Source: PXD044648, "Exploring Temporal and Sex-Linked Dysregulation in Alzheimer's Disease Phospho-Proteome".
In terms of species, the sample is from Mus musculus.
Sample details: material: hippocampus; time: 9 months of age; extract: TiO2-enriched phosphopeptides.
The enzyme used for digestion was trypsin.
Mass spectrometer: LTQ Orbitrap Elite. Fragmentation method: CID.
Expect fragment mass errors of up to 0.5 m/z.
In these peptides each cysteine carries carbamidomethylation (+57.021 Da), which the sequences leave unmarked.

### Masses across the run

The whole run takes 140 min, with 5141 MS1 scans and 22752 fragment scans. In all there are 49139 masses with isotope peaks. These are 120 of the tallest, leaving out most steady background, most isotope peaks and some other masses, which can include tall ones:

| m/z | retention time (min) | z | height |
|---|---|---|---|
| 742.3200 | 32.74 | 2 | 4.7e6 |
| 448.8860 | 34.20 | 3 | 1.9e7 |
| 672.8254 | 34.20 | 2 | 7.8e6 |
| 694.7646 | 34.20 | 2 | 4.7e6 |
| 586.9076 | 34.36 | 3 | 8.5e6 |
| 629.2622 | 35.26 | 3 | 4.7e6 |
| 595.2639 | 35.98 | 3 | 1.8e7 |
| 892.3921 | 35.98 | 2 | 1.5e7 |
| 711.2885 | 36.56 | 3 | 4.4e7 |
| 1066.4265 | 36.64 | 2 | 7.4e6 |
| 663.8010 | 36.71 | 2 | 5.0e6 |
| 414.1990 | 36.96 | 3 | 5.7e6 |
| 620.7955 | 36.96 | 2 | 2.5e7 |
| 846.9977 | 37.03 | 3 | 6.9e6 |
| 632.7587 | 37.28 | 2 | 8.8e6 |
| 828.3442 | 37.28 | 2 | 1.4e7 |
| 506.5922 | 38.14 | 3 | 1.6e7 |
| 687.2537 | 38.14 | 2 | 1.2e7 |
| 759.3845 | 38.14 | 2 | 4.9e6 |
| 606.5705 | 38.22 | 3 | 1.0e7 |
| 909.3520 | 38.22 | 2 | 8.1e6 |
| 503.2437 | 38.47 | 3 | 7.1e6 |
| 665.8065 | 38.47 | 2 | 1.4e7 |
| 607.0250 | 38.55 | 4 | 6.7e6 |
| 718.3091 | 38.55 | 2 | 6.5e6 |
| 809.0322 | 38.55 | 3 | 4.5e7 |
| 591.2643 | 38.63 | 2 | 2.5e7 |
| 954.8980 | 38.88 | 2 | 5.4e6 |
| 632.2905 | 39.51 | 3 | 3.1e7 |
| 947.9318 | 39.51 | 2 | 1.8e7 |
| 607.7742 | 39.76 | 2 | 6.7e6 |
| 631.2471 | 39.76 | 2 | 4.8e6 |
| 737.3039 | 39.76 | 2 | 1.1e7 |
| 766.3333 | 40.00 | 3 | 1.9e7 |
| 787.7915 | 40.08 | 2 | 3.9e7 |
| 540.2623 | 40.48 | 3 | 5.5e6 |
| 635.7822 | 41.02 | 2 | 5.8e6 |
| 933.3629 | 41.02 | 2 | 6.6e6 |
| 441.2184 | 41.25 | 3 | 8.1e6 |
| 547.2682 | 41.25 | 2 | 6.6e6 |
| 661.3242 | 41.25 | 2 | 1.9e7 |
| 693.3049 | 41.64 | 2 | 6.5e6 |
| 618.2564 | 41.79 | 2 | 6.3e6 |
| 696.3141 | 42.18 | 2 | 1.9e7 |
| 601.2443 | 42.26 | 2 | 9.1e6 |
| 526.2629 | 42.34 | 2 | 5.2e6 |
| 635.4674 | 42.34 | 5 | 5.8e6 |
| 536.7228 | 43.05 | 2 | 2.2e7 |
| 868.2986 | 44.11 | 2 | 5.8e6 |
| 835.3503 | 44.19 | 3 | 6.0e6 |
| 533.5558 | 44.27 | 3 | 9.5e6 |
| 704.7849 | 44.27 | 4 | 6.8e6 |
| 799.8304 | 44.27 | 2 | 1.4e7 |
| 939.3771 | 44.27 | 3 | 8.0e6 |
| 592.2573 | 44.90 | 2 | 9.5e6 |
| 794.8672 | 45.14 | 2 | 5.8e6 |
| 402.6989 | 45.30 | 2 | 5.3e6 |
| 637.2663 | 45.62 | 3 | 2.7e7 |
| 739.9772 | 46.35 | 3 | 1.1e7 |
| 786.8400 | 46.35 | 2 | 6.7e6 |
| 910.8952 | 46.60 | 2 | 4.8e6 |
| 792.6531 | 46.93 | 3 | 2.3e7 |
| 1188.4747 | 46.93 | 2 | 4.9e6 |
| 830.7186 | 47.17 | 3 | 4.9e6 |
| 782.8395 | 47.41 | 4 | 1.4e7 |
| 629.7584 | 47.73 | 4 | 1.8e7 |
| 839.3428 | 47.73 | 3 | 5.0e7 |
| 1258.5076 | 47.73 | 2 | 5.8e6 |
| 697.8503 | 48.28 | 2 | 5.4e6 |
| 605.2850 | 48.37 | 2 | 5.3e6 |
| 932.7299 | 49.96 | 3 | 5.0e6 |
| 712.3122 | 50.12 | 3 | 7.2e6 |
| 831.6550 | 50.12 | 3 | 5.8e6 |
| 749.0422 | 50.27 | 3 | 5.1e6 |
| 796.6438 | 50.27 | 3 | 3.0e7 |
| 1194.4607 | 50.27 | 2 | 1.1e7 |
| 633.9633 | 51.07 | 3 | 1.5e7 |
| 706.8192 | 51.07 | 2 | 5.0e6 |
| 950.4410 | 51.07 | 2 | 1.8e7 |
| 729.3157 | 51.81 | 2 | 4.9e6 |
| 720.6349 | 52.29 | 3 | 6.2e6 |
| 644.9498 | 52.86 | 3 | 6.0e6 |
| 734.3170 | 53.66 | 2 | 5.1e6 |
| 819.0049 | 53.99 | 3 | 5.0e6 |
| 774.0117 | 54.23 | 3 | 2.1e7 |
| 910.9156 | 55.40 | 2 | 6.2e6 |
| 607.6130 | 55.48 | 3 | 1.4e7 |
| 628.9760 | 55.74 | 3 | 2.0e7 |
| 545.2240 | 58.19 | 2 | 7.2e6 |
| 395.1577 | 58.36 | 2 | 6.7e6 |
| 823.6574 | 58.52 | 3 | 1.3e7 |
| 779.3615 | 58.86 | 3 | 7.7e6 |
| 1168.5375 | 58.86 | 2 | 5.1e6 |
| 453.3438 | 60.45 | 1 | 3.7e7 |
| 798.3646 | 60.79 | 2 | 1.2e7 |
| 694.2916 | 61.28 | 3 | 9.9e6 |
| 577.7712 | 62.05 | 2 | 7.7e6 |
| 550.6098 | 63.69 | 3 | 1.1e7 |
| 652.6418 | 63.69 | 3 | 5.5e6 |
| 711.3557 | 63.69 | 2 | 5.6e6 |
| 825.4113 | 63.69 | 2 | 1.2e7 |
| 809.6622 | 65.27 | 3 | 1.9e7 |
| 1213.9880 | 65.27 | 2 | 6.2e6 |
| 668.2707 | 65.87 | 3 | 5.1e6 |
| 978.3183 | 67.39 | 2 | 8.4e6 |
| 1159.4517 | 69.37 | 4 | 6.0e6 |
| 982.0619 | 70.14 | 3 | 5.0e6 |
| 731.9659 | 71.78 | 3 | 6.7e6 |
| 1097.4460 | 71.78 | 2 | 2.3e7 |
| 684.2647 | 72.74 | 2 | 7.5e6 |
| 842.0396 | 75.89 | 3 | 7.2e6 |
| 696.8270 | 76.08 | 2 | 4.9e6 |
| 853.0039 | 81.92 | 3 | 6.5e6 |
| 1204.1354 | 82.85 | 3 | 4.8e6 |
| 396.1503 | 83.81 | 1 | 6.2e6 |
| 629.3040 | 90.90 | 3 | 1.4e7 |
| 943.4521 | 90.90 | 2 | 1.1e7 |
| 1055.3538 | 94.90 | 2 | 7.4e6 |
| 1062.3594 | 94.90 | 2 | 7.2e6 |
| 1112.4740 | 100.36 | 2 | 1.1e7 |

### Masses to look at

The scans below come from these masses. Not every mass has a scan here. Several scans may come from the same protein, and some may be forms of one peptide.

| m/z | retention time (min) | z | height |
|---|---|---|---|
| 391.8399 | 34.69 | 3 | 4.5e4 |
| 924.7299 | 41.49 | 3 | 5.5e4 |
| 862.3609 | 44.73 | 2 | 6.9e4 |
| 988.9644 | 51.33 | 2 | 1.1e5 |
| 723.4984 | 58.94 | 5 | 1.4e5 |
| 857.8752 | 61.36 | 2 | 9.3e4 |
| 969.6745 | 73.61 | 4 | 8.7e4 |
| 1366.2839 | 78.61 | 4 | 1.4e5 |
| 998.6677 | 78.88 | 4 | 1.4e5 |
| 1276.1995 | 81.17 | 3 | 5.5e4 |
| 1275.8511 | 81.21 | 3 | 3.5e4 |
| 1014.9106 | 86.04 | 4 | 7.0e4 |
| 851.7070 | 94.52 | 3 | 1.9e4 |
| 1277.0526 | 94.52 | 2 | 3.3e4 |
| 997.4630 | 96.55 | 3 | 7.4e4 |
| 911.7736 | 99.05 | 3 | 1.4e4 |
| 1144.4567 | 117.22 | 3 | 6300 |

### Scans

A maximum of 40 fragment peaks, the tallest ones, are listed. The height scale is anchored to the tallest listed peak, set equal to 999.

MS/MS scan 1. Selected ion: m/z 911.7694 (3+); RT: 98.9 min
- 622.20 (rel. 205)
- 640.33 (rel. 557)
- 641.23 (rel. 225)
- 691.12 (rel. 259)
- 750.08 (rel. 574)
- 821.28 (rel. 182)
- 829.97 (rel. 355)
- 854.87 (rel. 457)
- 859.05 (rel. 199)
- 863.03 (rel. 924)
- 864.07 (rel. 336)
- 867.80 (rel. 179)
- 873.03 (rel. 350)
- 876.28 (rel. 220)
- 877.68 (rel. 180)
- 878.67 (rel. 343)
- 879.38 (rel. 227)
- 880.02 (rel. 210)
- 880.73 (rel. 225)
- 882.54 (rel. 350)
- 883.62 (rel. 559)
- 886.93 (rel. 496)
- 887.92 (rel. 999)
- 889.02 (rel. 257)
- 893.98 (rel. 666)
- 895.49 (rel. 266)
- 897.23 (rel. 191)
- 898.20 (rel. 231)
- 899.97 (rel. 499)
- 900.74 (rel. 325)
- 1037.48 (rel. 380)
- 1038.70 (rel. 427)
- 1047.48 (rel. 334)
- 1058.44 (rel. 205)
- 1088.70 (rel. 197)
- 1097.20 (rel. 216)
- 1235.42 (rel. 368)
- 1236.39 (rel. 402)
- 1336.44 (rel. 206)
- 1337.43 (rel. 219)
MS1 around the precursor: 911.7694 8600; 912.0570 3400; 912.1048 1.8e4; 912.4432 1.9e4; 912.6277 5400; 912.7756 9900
Identified fragments: 1037.48: y10, 1235.42: y12, 1336.44: y13, 640.33: b7, 750.08: b15^2, 622.20: b7-H2O, 879.38: precursor-H3PO4^3, 641.23: b7 isotope
Candidates, best first:
- GPDTGLVPLAYVTLTPTPSS[+79.9663]PPGSSQN | 0.25
- GPDTGLVPLAY[+79.9663]VTLTPTPSSPPGSSQN | 0.20
- PGDTGLVPLAYVTLTPTPS[+79.9663]SPPGSSQN | 0.05

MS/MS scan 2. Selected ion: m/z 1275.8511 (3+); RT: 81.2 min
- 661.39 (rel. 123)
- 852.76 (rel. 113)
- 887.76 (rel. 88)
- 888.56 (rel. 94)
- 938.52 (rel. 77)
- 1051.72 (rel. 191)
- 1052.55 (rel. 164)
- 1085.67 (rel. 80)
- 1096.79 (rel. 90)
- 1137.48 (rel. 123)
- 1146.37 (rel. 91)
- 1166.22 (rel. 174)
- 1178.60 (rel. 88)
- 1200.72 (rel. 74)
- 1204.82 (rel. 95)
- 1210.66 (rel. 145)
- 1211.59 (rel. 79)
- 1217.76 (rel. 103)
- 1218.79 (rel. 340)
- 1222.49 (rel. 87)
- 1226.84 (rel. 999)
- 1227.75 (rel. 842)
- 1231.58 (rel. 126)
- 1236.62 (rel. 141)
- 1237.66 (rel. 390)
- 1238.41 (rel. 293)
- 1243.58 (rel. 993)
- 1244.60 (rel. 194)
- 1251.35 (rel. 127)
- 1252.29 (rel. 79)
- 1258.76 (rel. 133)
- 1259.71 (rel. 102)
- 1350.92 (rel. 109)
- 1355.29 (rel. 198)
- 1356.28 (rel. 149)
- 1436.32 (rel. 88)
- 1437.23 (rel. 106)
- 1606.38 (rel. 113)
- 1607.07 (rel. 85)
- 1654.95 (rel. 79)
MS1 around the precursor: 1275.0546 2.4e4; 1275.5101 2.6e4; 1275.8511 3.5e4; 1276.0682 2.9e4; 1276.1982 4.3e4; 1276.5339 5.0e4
Identified fragments: nothing assigned
Candidates, best first: unknown

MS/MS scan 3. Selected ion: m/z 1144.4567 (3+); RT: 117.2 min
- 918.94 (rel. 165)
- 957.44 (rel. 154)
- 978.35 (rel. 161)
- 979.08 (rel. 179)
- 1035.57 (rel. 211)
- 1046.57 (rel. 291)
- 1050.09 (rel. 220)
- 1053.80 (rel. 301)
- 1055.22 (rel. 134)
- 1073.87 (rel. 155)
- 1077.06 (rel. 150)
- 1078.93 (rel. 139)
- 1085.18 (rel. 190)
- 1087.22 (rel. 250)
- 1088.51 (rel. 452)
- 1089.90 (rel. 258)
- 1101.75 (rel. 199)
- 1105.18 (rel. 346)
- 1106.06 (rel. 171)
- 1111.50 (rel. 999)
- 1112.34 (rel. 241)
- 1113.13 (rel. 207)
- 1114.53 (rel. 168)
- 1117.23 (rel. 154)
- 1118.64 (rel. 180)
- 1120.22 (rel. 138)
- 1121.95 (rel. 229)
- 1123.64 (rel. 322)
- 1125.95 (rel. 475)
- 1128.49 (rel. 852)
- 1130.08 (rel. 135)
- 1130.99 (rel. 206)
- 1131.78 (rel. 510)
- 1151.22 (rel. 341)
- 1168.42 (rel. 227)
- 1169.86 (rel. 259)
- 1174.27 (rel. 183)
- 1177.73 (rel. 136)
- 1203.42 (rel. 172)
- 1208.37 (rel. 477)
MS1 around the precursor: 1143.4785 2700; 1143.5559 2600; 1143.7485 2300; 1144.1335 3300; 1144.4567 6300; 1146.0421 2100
Identified fragments: nothing assigned
Candidates, best first: none found

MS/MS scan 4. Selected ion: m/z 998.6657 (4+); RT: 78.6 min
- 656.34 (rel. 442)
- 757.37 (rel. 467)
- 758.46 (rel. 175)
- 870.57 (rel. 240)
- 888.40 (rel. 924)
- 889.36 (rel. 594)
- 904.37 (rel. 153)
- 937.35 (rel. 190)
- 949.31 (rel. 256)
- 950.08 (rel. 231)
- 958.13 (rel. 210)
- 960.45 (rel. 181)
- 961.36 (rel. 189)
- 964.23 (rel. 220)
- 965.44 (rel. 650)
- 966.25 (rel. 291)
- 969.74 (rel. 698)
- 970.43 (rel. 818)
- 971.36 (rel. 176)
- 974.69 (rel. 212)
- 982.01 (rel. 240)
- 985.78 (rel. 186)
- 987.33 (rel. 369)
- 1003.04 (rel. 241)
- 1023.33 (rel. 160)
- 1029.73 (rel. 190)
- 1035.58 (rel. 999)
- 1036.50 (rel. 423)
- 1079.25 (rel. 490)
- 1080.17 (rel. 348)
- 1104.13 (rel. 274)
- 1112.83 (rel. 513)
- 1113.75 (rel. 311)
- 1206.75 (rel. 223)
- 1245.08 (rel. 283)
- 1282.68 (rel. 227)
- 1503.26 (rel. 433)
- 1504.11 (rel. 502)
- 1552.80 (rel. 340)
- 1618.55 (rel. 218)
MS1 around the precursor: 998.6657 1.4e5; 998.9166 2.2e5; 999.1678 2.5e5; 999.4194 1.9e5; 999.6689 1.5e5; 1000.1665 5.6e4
Identified fragments: 656.34: y6, 757.37: y7, 888.40: y8, 987.33: y9, 970.43: y18^2, 1245.08: b21^2, 1503.26: b26^2, 1552.80: b27^2, 961.36: y18-H2O^2, 1618.55: y15 or b28^2, 758.46: y7 isotope, 889.36: y8 isotope
Candidates, best first:
- IDEPNT[+79.9663]PYHNM[+15.9949]IGDDEDAYSDSEGNEVMTPDILAK | 0.30
- IDEPNTPYHNM[+15.9949]IGDDEDAYS[+79.9663]DSEGNEVMTPDILAK | 0.20
- IDEPNTPYHNM[+15.9949]IGDDEDAYSDS[+79.9663]EGNEVMTPDILAK | 0.20
- IDEPNTPY[+79.9663]HNM[+15.9949]IGDDEDAYSDSEGNEVMTPDILAK | 0.10
The site of the modification is ambiguous.

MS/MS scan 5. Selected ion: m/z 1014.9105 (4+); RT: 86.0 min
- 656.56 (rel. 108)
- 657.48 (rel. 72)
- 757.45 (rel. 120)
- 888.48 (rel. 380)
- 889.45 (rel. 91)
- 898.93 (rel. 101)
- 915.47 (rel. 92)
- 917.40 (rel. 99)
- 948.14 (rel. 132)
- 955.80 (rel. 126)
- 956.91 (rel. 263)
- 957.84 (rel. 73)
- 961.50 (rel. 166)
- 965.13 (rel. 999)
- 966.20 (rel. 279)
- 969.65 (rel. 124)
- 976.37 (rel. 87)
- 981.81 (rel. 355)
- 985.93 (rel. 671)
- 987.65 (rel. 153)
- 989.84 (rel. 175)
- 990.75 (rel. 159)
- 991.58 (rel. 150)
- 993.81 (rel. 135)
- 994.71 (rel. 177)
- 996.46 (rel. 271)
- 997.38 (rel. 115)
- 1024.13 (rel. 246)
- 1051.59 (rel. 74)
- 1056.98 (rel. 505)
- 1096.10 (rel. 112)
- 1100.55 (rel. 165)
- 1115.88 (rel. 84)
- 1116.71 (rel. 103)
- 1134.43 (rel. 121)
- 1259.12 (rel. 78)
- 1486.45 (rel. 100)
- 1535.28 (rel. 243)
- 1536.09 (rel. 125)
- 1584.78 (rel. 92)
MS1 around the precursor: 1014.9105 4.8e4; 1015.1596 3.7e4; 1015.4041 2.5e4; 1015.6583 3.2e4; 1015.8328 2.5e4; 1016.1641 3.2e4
Identified fragments: 656.56: y6, 757.45: y7, 888.48: y8, 987.65: y9, 1116.71: y10, 1535.28: b26^2, 1584.78: b27^2, 1486.45: b26-H3PO4^2, 961.50: b16^2 or y18-H3PO4^2, 889.45: y8 isotope
Candidates, best first:
- IDEPNT[+79.9663]PYHNMIGDDEDAYSDS[+79.9663]EGNEVMTPDILAK selected as M+1 | 0.20
- IDEPNT[+79.9663]PYHNMIGDDEDAYS[+79.9663]DSEGNEVMTPDILAK selected as M+1 | 0.20
- IDEPNTPYHNMIGDDEDAYS[+79.9663]DS[+79.9663]EGNEVMTPDILAK selected as M+1 | 0.10
The site of the modification is ambiguous.

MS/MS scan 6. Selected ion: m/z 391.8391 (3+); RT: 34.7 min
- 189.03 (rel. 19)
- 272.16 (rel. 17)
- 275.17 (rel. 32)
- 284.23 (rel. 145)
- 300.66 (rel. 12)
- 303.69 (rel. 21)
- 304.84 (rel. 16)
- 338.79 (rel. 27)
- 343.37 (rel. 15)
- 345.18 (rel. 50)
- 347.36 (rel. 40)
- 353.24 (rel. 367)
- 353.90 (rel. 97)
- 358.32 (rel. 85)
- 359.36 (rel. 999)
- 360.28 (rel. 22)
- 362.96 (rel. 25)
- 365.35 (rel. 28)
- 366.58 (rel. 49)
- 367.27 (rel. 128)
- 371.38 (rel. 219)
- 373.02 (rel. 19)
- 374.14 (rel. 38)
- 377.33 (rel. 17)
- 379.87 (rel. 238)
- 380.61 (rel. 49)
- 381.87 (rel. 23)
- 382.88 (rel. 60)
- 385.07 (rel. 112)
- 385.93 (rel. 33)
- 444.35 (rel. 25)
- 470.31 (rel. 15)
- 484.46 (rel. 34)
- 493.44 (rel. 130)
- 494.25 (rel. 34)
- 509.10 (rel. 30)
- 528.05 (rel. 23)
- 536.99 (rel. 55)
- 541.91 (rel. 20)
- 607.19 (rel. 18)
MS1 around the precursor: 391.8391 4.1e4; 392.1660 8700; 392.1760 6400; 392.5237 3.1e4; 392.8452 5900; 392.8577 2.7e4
Identified fragments: 284.23: y5^2, 493.44: y8^2, 358.32: y9^3, 607.19: b5, 444.35: y8-H3PO4^2, 303.69: b6-H3PO4^2, 359.36: precursor-H3PO4^3
Candidates, best first:
- TSNHS[+79.9663]PPTPR | 0.95

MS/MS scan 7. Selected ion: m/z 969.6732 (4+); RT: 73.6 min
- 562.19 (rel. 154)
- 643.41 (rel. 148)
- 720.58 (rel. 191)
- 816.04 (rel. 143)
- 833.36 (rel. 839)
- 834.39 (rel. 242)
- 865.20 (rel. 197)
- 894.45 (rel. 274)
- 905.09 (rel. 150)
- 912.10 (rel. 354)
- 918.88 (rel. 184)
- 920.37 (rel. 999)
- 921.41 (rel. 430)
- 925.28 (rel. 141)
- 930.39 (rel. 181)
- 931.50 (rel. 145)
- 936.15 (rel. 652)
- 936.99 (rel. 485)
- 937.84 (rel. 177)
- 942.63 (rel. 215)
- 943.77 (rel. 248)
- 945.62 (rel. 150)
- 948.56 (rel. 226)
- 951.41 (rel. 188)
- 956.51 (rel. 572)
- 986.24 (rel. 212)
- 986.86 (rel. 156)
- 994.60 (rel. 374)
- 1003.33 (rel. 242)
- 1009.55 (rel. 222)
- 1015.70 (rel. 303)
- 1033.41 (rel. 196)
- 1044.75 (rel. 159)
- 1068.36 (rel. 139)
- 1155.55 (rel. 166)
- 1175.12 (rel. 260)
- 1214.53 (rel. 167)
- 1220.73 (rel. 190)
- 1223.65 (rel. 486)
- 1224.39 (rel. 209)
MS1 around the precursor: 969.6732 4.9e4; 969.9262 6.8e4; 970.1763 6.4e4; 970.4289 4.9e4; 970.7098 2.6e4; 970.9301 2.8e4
Identified fragments: 833.36: y7, 920.37: y8, 1033.41: y9, 994.60: y18^2, 562.19: b5, 986.24: b9, 1214.53: b11, 936.15: b18-H2O^2, 834.39: y7 isotope, 921.41: y8 isotope
Candidates, best first:
- APS[+79.9663]PEPPTEEVAAETNSTPDDLEAQDALSPETTEEK | 0.80
- APSPEPPT[+79.9663]EEVAAETNSTPDDLEAQDALSPETTEEK | 0.05
The site of the modification is ambiguous.

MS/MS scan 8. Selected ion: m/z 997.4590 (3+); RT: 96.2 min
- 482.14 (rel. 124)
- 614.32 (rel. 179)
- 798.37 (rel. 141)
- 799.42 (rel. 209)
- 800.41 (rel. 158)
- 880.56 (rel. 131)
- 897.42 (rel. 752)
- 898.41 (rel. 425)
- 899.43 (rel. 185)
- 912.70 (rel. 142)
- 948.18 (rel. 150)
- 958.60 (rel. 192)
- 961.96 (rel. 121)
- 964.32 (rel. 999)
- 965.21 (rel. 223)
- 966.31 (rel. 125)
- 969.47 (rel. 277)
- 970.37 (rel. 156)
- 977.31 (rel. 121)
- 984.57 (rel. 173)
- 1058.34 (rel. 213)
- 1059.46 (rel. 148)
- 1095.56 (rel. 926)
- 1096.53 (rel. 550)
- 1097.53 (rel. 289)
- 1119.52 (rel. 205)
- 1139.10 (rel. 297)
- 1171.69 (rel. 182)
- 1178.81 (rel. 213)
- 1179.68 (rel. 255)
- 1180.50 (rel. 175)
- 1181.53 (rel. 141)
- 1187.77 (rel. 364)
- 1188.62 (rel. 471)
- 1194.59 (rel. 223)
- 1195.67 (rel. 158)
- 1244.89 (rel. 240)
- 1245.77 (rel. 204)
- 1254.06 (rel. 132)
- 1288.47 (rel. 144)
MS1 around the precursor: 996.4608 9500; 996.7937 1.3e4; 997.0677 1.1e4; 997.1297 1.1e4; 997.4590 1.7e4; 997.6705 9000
Identified fragments: nothing assigned
Candidates, best first: no confident match

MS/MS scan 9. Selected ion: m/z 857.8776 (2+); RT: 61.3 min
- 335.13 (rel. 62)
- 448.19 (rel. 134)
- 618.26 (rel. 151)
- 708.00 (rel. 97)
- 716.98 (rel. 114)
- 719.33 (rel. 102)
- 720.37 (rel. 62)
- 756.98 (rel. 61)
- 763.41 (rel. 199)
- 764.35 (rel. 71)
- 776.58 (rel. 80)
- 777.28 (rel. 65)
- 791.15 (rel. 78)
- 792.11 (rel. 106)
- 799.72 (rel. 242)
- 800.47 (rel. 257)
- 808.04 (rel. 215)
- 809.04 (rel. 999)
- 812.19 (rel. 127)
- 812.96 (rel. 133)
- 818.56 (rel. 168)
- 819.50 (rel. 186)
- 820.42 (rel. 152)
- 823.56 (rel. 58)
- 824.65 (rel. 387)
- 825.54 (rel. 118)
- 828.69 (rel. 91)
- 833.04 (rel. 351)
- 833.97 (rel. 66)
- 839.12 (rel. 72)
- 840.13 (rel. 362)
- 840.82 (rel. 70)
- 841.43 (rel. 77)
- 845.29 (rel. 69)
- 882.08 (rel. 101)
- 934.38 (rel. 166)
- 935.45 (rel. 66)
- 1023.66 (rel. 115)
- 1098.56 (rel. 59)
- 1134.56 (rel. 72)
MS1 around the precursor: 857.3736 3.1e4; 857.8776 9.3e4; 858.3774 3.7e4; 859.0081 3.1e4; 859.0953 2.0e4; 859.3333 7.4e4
Identified fragments: 335.13: y2, 448.19: y3, 618.26: y5, 719.33: y6, 820.42: y7, 934.38: y8, 1134.56: y10, 716.98: y13-H2O^2, 809.04: precursor-H3PO4^2, 720.37: y6 isotope, 935.45: y8 isotope
Candidates, best first:
- S[+79.9663]PSDNSLNTTGIICR | 0.60
- SPS[+79.9663]DNSLNTTGIICR | 0.30
- SPSDNS[+79.9663]LNTTGIICR | 0.05
The site of the modification is ambiguous.

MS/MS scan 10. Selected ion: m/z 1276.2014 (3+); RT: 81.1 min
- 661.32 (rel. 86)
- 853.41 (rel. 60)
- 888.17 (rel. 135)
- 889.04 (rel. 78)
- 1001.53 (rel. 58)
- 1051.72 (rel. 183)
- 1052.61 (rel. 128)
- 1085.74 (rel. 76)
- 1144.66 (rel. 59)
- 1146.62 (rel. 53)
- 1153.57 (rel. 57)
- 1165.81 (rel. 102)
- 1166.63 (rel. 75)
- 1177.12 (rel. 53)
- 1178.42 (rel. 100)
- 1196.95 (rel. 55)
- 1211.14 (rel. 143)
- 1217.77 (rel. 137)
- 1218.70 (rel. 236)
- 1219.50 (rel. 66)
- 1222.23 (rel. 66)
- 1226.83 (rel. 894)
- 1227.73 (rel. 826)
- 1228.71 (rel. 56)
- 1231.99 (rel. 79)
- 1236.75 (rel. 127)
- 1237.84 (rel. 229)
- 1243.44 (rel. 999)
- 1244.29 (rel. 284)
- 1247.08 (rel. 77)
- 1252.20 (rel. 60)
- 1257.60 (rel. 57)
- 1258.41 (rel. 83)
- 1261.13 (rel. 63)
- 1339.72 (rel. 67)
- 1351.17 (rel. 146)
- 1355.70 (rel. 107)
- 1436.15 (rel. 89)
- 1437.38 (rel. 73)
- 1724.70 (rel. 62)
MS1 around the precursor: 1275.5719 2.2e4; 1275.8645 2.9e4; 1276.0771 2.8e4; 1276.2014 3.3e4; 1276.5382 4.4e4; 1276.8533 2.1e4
Identified fragments: 1165.81: y11, 1051.72: b11, 888.17: b25^3, 1052.61: b11 isotope, 1166.63: y11 isotope
Candidates, best first:
- ASPASGHQLSDQEEADHGRGY[+79.9663]EGDSSSGSGRSWGER | 0.35
- GAEQDNPNQYSWGENYAASSGLMSTS[+79.9663]PELCPTQR selected as M+1 | 0.15

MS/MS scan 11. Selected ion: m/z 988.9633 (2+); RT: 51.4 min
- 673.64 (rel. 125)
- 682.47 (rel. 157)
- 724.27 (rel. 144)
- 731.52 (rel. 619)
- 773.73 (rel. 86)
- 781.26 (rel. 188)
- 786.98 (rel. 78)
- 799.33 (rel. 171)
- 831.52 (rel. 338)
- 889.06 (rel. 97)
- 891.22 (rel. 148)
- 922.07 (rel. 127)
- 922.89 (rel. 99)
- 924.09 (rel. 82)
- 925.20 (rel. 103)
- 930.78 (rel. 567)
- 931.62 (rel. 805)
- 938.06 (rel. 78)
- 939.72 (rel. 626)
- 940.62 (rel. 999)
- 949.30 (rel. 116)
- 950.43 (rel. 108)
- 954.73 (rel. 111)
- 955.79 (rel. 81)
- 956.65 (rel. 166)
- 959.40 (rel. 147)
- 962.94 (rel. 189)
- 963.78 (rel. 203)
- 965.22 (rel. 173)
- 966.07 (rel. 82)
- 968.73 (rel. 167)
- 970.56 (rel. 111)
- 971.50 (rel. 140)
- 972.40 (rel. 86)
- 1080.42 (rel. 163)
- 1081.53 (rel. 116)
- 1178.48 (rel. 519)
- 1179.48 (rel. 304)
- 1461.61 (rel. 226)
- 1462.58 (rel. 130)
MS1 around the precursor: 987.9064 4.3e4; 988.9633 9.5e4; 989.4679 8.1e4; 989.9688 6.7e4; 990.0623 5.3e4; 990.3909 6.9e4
Identified fragments: 724.27: y6, 1178.48: y11, 1461.61: y14, 731.52: y14^2, 831.52: y16^2, 889.06: y17^2, 799.33: b8, 1080.42: y11-H3PO4, 786.98: y15-H2O^2, 781.26: b8-H2O, 939.72: precursor-H3PO4^2, 1179.48: y11 isotope, 1462.58: y14 isotope
Candidates, best first:
- SLDAEPSVPSAAKPSS[+79.9663]PEK | 0.75
- SLDAEPSVPSAAKPS[+79.9663]SPEK | 0.15
The site of the modification is ambiguous.

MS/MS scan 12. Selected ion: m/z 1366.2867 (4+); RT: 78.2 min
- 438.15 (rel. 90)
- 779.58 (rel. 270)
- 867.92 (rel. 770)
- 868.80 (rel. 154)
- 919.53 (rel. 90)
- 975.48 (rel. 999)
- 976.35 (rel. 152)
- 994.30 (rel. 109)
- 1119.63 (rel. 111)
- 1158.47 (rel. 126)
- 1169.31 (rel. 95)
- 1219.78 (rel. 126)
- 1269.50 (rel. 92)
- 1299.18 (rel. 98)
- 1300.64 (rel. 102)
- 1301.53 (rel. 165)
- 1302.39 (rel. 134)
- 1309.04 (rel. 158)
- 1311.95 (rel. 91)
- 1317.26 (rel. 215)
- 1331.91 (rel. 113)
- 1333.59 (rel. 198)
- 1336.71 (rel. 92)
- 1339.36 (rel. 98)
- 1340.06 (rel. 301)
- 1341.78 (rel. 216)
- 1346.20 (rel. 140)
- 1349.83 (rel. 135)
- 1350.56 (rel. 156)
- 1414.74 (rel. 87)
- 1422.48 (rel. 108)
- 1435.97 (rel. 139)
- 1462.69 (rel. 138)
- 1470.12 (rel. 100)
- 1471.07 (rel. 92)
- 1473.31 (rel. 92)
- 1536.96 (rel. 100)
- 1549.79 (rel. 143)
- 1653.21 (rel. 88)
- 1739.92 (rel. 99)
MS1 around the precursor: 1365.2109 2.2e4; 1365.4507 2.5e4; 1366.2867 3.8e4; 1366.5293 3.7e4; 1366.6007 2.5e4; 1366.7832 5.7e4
Identified fragments: nothing assigned
Candidates, best first: no reliable match

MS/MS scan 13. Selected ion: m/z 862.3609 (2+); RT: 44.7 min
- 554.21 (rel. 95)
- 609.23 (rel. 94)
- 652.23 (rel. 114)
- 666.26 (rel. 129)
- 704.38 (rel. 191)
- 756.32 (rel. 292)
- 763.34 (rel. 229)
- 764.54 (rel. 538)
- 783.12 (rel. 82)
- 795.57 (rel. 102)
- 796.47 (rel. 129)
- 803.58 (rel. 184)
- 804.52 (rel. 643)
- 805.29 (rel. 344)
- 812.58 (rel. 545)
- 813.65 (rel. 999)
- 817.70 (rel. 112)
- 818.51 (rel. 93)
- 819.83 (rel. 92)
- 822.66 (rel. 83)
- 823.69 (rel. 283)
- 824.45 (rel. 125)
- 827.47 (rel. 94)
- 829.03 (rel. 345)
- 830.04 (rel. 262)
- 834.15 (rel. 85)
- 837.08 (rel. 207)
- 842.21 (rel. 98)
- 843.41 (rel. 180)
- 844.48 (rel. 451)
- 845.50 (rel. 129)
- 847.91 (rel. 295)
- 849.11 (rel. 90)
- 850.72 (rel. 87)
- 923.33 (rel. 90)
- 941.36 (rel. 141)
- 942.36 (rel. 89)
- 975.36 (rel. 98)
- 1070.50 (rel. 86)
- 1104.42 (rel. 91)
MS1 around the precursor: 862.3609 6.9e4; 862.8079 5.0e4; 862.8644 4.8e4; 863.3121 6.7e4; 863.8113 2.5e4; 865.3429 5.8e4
Identified fragments: 609.23: y5, 666.26: y6, 941.36: y9, 1070.50: y10, 783.12: b7, 813.65: precursor-H3PO4^2, 942.36: y9 isotope
Candidates, best first:
- ASQSS[+79.9663]LESSTGPSYSR | 0.35
- ASQS[+79.9663]SLESSTGPSYSR | 0.30
- AS[+79.9663]QSSLESSTGPSYSR | 0.20
The site of the modification is ambiguous.

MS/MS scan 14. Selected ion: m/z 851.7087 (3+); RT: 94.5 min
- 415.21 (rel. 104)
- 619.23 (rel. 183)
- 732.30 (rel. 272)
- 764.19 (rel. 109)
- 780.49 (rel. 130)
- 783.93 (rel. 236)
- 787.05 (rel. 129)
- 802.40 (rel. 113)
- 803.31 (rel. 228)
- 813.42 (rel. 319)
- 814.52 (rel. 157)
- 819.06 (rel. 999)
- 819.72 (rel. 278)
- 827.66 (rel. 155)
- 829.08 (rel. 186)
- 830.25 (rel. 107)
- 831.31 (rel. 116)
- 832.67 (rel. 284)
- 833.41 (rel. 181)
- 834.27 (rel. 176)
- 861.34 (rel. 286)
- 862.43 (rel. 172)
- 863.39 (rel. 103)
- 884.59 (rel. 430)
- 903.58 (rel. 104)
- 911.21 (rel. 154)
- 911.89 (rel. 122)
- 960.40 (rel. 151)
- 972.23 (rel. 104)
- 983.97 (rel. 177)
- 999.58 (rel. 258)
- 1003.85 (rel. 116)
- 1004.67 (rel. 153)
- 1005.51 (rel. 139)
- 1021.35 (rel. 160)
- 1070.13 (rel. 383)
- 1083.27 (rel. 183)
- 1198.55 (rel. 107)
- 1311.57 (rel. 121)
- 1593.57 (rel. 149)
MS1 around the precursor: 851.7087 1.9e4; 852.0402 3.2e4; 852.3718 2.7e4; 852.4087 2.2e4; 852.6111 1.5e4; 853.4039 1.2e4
Identified fragments: 619.23: y5, 732.30: y6, 861.34: y7, 960.40: y8, 1021.35: y17^2, 1070.13: y18^2, 415.21: b4, 1198.55: b11, 1311.57: b12, 1593.57: b14, 911.21: b16^2, 972.23: y16^2 or y17-H3PO4^2, 1083.27: b10 or b19^2, 819.06: precursor-H3PO4^3
Candidates, best first:
- DGELPVEDDIDLS[+79.9663]DVELDDLEK | 0.90

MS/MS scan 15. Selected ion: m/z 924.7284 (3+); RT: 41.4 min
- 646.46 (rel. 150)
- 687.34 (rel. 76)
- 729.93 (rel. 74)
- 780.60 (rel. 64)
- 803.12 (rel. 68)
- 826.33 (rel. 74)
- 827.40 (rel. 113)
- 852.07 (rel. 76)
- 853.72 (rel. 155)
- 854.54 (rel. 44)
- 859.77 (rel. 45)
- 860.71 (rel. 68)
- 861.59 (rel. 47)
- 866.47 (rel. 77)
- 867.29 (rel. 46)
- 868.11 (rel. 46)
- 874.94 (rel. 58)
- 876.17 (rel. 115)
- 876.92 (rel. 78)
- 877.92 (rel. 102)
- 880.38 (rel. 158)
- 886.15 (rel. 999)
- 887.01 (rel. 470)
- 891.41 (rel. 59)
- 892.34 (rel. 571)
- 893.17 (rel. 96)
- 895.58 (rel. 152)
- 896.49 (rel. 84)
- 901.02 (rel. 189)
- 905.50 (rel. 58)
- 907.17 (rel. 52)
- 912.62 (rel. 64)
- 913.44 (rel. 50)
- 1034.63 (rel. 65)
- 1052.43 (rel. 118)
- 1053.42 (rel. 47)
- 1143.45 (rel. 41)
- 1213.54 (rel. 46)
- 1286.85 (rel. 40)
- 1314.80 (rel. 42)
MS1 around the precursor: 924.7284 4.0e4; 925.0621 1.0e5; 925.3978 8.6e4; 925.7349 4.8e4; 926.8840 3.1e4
Identified fragments: 687.34: y6, 1052.43: y9, 646.46: y12^2, 729.93: y13^2, 866.47: y16^2, 901.02: y25^3, 912.62: b9, 1213.54: b12, 1314.80: b13, 892.34: precursor-H3PO4^3, 1053.42: y9 isotope
Candidates, best first:
- AKPAAQSEEETATS[+79.9663]PAAS[+79.9663]PTPQSAER | 0.55
- AKPAAQSEEETATS[+79.9663]PAASPT[+79.9663]PQSAER | 0.25
The site of the modification is ambiguous.

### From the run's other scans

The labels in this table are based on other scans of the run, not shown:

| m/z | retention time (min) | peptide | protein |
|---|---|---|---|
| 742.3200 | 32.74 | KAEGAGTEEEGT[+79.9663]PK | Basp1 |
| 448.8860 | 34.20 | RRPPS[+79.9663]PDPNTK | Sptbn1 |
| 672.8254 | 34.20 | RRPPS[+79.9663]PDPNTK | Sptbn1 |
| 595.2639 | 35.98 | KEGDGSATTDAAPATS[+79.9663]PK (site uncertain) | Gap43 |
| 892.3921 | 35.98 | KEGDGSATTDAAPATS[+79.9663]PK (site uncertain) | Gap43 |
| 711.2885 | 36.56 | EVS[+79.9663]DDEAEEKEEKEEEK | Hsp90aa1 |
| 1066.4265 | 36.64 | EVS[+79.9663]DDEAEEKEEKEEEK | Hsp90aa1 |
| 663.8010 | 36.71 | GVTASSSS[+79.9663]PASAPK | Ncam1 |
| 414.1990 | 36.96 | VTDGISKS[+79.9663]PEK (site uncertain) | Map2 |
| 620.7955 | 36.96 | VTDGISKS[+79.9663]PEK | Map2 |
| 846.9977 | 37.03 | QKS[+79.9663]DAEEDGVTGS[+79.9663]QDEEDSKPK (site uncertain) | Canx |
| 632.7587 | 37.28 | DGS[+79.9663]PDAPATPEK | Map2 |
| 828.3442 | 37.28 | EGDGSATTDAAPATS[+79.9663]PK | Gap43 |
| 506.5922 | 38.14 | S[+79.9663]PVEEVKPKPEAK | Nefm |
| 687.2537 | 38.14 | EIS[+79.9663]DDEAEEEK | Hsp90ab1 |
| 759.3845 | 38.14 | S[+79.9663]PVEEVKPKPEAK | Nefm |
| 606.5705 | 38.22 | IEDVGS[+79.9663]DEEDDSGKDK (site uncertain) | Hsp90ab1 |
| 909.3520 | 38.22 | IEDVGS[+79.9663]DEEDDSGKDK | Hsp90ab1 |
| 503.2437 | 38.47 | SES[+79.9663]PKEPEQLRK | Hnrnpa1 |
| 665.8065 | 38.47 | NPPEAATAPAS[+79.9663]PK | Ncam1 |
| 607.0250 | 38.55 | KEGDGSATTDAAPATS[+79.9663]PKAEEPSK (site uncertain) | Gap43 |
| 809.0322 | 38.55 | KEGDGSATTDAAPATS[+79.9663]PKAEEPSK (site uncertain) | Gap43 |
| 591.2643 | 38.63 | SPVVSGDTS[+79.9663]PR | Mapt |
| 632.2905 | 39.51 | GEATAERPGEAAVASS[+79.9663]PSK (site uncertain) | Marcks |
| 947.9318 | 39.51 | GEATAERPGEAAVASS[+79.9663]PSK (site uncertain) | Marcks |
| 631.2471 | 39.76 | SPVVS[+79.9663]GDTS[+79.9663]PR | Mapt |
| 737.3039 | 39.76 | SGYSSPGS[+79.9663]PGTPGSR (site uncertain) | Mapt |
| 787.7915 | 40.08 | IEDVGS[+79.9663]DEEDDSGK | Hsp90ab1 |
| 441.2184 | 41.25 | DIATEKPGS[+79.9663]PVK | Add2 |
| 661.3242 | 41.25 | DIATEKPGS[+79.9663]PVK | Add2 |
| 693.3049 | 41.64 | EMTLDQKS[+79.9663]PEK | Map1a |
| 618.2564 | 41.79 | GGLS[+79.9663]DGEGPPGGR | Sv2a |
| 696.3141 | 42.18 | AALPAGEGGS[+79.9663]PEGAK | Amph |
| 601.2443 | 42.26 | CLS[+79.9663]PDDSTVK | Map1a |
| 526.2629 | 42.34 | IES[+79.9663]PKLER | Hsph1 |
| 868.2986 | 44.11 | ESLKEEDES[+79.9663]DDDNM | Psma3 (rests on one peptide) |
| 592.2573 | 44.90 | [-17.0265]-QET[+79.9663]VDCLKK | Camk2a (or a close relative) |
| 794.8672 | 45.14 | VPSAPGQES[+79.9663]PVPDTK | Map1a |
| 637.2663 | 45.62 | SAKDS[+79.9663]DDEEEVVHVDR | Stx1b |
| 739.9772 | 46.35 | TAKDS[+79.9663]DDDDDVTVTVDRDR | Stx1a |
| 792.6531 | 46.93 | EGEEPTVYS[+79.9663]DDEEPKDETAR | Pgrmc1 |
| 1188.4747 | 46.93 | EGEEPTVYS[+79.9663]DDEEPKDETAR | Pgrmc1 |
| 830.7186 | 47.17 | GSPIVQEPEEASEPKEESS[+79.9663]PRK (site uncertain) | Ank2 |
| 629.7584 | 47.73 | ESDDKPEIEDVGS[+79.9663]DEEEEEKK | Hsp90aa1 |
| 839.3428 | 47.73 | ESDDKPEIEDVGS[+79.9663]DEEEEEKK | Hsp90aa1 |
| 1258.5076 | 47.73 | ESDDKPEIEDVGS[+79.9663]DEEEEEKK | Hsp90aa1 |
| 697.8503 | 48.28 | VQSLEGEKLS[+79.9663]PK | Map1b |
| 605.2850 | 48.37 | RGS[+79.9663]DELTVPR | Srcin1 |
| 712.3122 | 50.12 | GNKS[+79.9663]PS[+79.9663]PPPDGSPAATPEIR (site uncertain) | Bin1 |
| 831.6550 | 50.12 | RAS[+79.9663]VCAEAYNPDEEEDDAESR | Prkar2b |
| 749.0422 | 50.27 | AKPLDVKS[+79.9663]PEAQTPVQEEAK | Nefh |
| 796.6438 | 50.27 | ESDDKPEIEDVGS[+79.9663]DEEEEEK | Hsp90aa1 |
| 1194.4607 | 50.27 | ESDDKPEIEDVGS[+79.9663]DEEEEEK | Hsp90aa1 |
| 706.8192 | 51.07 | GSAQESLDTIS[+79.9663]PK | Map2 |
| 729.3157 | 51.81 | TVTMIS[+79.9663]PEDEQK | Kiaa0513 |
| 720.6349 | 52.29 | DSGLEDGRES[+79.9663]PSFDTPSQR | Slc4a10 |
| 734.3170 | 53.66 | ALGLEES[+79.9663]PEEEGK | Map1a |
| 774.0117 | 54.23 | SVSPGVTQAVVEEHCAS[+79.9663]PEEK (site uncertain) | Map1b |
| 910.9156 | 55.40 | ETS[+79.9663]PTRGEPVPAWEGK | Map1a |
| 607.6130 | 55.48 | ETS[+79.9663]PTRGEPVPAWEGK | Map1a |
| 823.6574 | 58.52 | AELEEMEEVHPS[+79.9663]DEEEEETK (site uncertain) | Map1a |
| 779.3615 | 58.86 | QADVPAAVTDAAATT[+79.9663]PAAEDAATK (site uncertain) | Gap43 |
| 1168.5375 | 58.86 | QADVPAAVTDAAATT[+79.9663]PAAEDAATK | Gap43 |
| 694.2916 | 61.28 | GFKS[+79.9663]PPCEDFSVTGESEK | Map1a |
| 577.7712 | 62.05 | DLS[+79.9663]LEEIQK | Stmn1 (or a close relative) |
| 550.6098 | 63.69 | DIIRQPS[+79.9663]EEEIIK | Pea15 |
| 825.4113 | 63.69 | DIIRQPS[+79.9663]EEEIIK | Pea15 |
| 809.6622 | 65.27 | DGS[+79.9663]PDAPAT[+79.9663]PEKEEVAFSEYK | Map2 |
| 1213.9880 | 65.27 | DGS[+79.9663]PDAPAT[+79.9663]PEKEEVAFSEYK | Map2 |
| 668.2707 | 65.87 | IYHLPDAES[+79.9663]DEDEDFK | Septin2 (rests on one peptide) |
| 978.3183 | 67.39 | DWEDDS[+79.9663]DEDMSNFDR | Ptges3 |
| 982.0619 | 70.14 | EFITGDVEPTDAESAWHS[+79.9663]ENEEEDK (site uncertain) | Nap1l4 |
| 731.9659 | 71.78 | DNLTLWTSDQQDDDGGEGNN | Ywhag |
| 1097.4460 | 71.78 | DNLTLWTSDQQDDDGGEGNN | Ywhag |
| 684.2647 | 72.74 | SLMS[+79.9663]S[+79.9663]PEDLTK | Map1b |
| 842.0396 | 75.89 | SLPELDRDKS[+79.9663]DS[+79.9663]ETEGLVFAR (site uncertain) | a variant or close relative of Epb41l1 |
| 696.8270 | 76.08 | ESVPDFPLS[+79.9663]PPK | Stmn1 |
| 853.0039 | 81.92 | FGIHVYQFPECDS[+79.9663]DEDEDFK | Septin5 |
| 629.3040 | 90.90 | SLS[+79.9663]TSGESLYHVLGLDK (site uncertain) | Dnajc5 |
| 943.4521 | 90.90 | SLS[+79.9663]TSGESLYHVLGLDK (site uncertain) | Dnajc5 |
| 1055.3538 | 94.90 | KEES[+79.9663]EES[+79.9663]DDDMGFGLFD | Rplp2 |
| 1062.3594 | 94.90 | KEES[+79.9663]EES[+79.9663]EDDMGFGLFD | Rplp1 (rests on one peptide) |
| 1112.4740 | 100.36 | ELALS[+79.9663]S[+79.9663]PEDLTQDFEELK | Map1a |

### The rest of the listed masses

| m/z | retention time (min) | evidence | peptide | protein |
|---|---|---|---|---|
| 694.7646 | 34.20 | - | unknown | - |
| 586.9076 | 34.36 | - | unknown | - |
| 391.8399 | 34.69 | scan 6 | TSNHS[+79.9663]PPTPR | Rims2 |
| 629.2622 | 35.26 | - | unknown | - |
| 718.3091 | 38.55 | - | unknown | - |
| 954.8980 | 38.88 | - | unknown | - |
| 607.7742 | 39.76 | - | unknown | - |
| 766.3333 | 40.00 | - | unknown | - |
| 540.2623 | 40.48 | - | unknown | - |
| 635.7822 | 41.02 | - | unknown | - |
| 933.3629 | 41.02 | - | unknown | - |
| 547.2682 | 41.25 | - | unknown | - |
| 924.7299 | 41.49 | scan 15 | AKPAAQSEEETATS[+79.9663]PAAS[+79.9663]PTPQSAER (uncertain) | Eif3b, if the peptide is right |
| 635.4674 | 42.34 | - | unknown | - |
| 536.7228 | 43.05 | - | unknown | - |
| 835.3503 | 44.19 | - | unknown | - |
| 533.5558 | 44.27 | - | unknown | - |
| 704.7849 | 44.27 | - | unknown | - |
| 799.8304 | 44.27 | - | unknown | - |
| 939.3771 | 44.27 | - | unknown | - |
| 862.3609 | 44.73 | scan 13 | ASQSS[+79.9663]LESSTGPSYSR (site uncertain) | Rims2 |
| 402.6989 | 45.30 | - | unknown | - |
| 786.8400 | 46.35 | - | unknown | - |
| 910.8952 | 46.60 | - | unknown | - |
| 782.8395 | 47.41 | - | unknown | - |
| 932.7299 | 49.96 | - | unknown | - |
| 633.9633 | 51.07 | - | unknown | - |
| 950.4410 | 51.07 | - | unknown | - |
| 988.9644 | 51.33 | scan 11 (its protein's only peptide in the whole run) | SLDAEPSVPSAAKPSS[+79.9663]PEK (site uncertain) | Pogz (rests on one peptide) |
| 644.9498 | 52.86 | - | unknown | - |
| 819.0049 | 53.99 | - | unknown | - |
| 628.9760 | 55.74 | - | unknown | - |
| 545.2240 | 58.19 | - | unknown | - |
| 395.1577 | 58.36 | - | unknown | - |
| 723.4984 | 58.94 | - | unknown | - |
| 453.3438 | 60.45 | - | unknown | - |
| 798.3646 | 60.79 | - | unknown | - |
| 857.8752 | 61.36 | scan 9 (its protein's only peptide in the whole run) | S[+79.9663]PSDNSLNTTGIICR (site uncertain) | Trappc10 (rests on one peptide) |
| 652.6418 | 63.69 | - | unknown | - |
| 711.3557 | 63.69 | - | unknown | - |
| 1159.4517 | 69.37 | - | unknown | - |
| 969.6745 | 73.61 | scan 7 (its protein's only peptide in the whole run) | APS[+79.9663]PEPPTEEVAAETNSTPDDLEAQDALSPETTEEK (site uncertain) | Nckipsd (rests on one peptide) |
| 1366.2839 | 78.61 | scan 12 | unknown | - |
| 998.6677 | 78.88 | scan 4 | IDEPNT[+79.9663]PYHNM[+15.9949]IGDDEDAYSDSEGNEVMTPDILAK (site uncertain) | Ppp1r2 |
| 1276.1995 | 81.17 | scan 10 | ASPASGHQLSDQEEADHGRGY[+79.9663]EGDSSSGSGRSWGER (only a guess) | - |
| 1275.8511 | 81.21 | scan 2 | unknown | - |
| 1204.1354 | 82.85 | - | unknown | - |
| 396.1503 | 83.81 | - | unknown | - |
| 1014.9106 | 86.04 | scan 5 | IDEPNT[+79.9663]PYHNMIGDDEDAYSDS[+79.9663]EGNEVMTPDILAK selected as M+1 (only a guess) | Ppp1r2, if the peptide is right |
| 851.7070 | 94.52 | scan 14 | DGELPVEDDIDLS[+79.9663]DVELDDLEK | Pdia6 |
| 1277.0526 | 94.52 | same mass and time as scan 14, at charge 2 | DGELPVEDDIDLS[+79.9663]DVELDDLEK | Pdia6 |
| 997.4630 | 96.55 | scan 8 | unknown | - |
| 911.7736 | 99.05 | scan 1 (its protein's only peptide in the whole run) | GPDTGLVPLAYVTLTPTPSS[+79.9663]PPGSSQN (only a guess) | Rusc2, if the peptide is right (rests on one peptide) |
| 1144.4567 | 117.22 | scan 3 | unknown | - |

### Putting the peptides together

- Scans 6 and 13: 2 peptides of Regulating synaptic membrane exocytosis protein 2 (Rims2, Q9EQZ7). These scans cover residues 468-477 and 1514-1529 of its 1530 residues.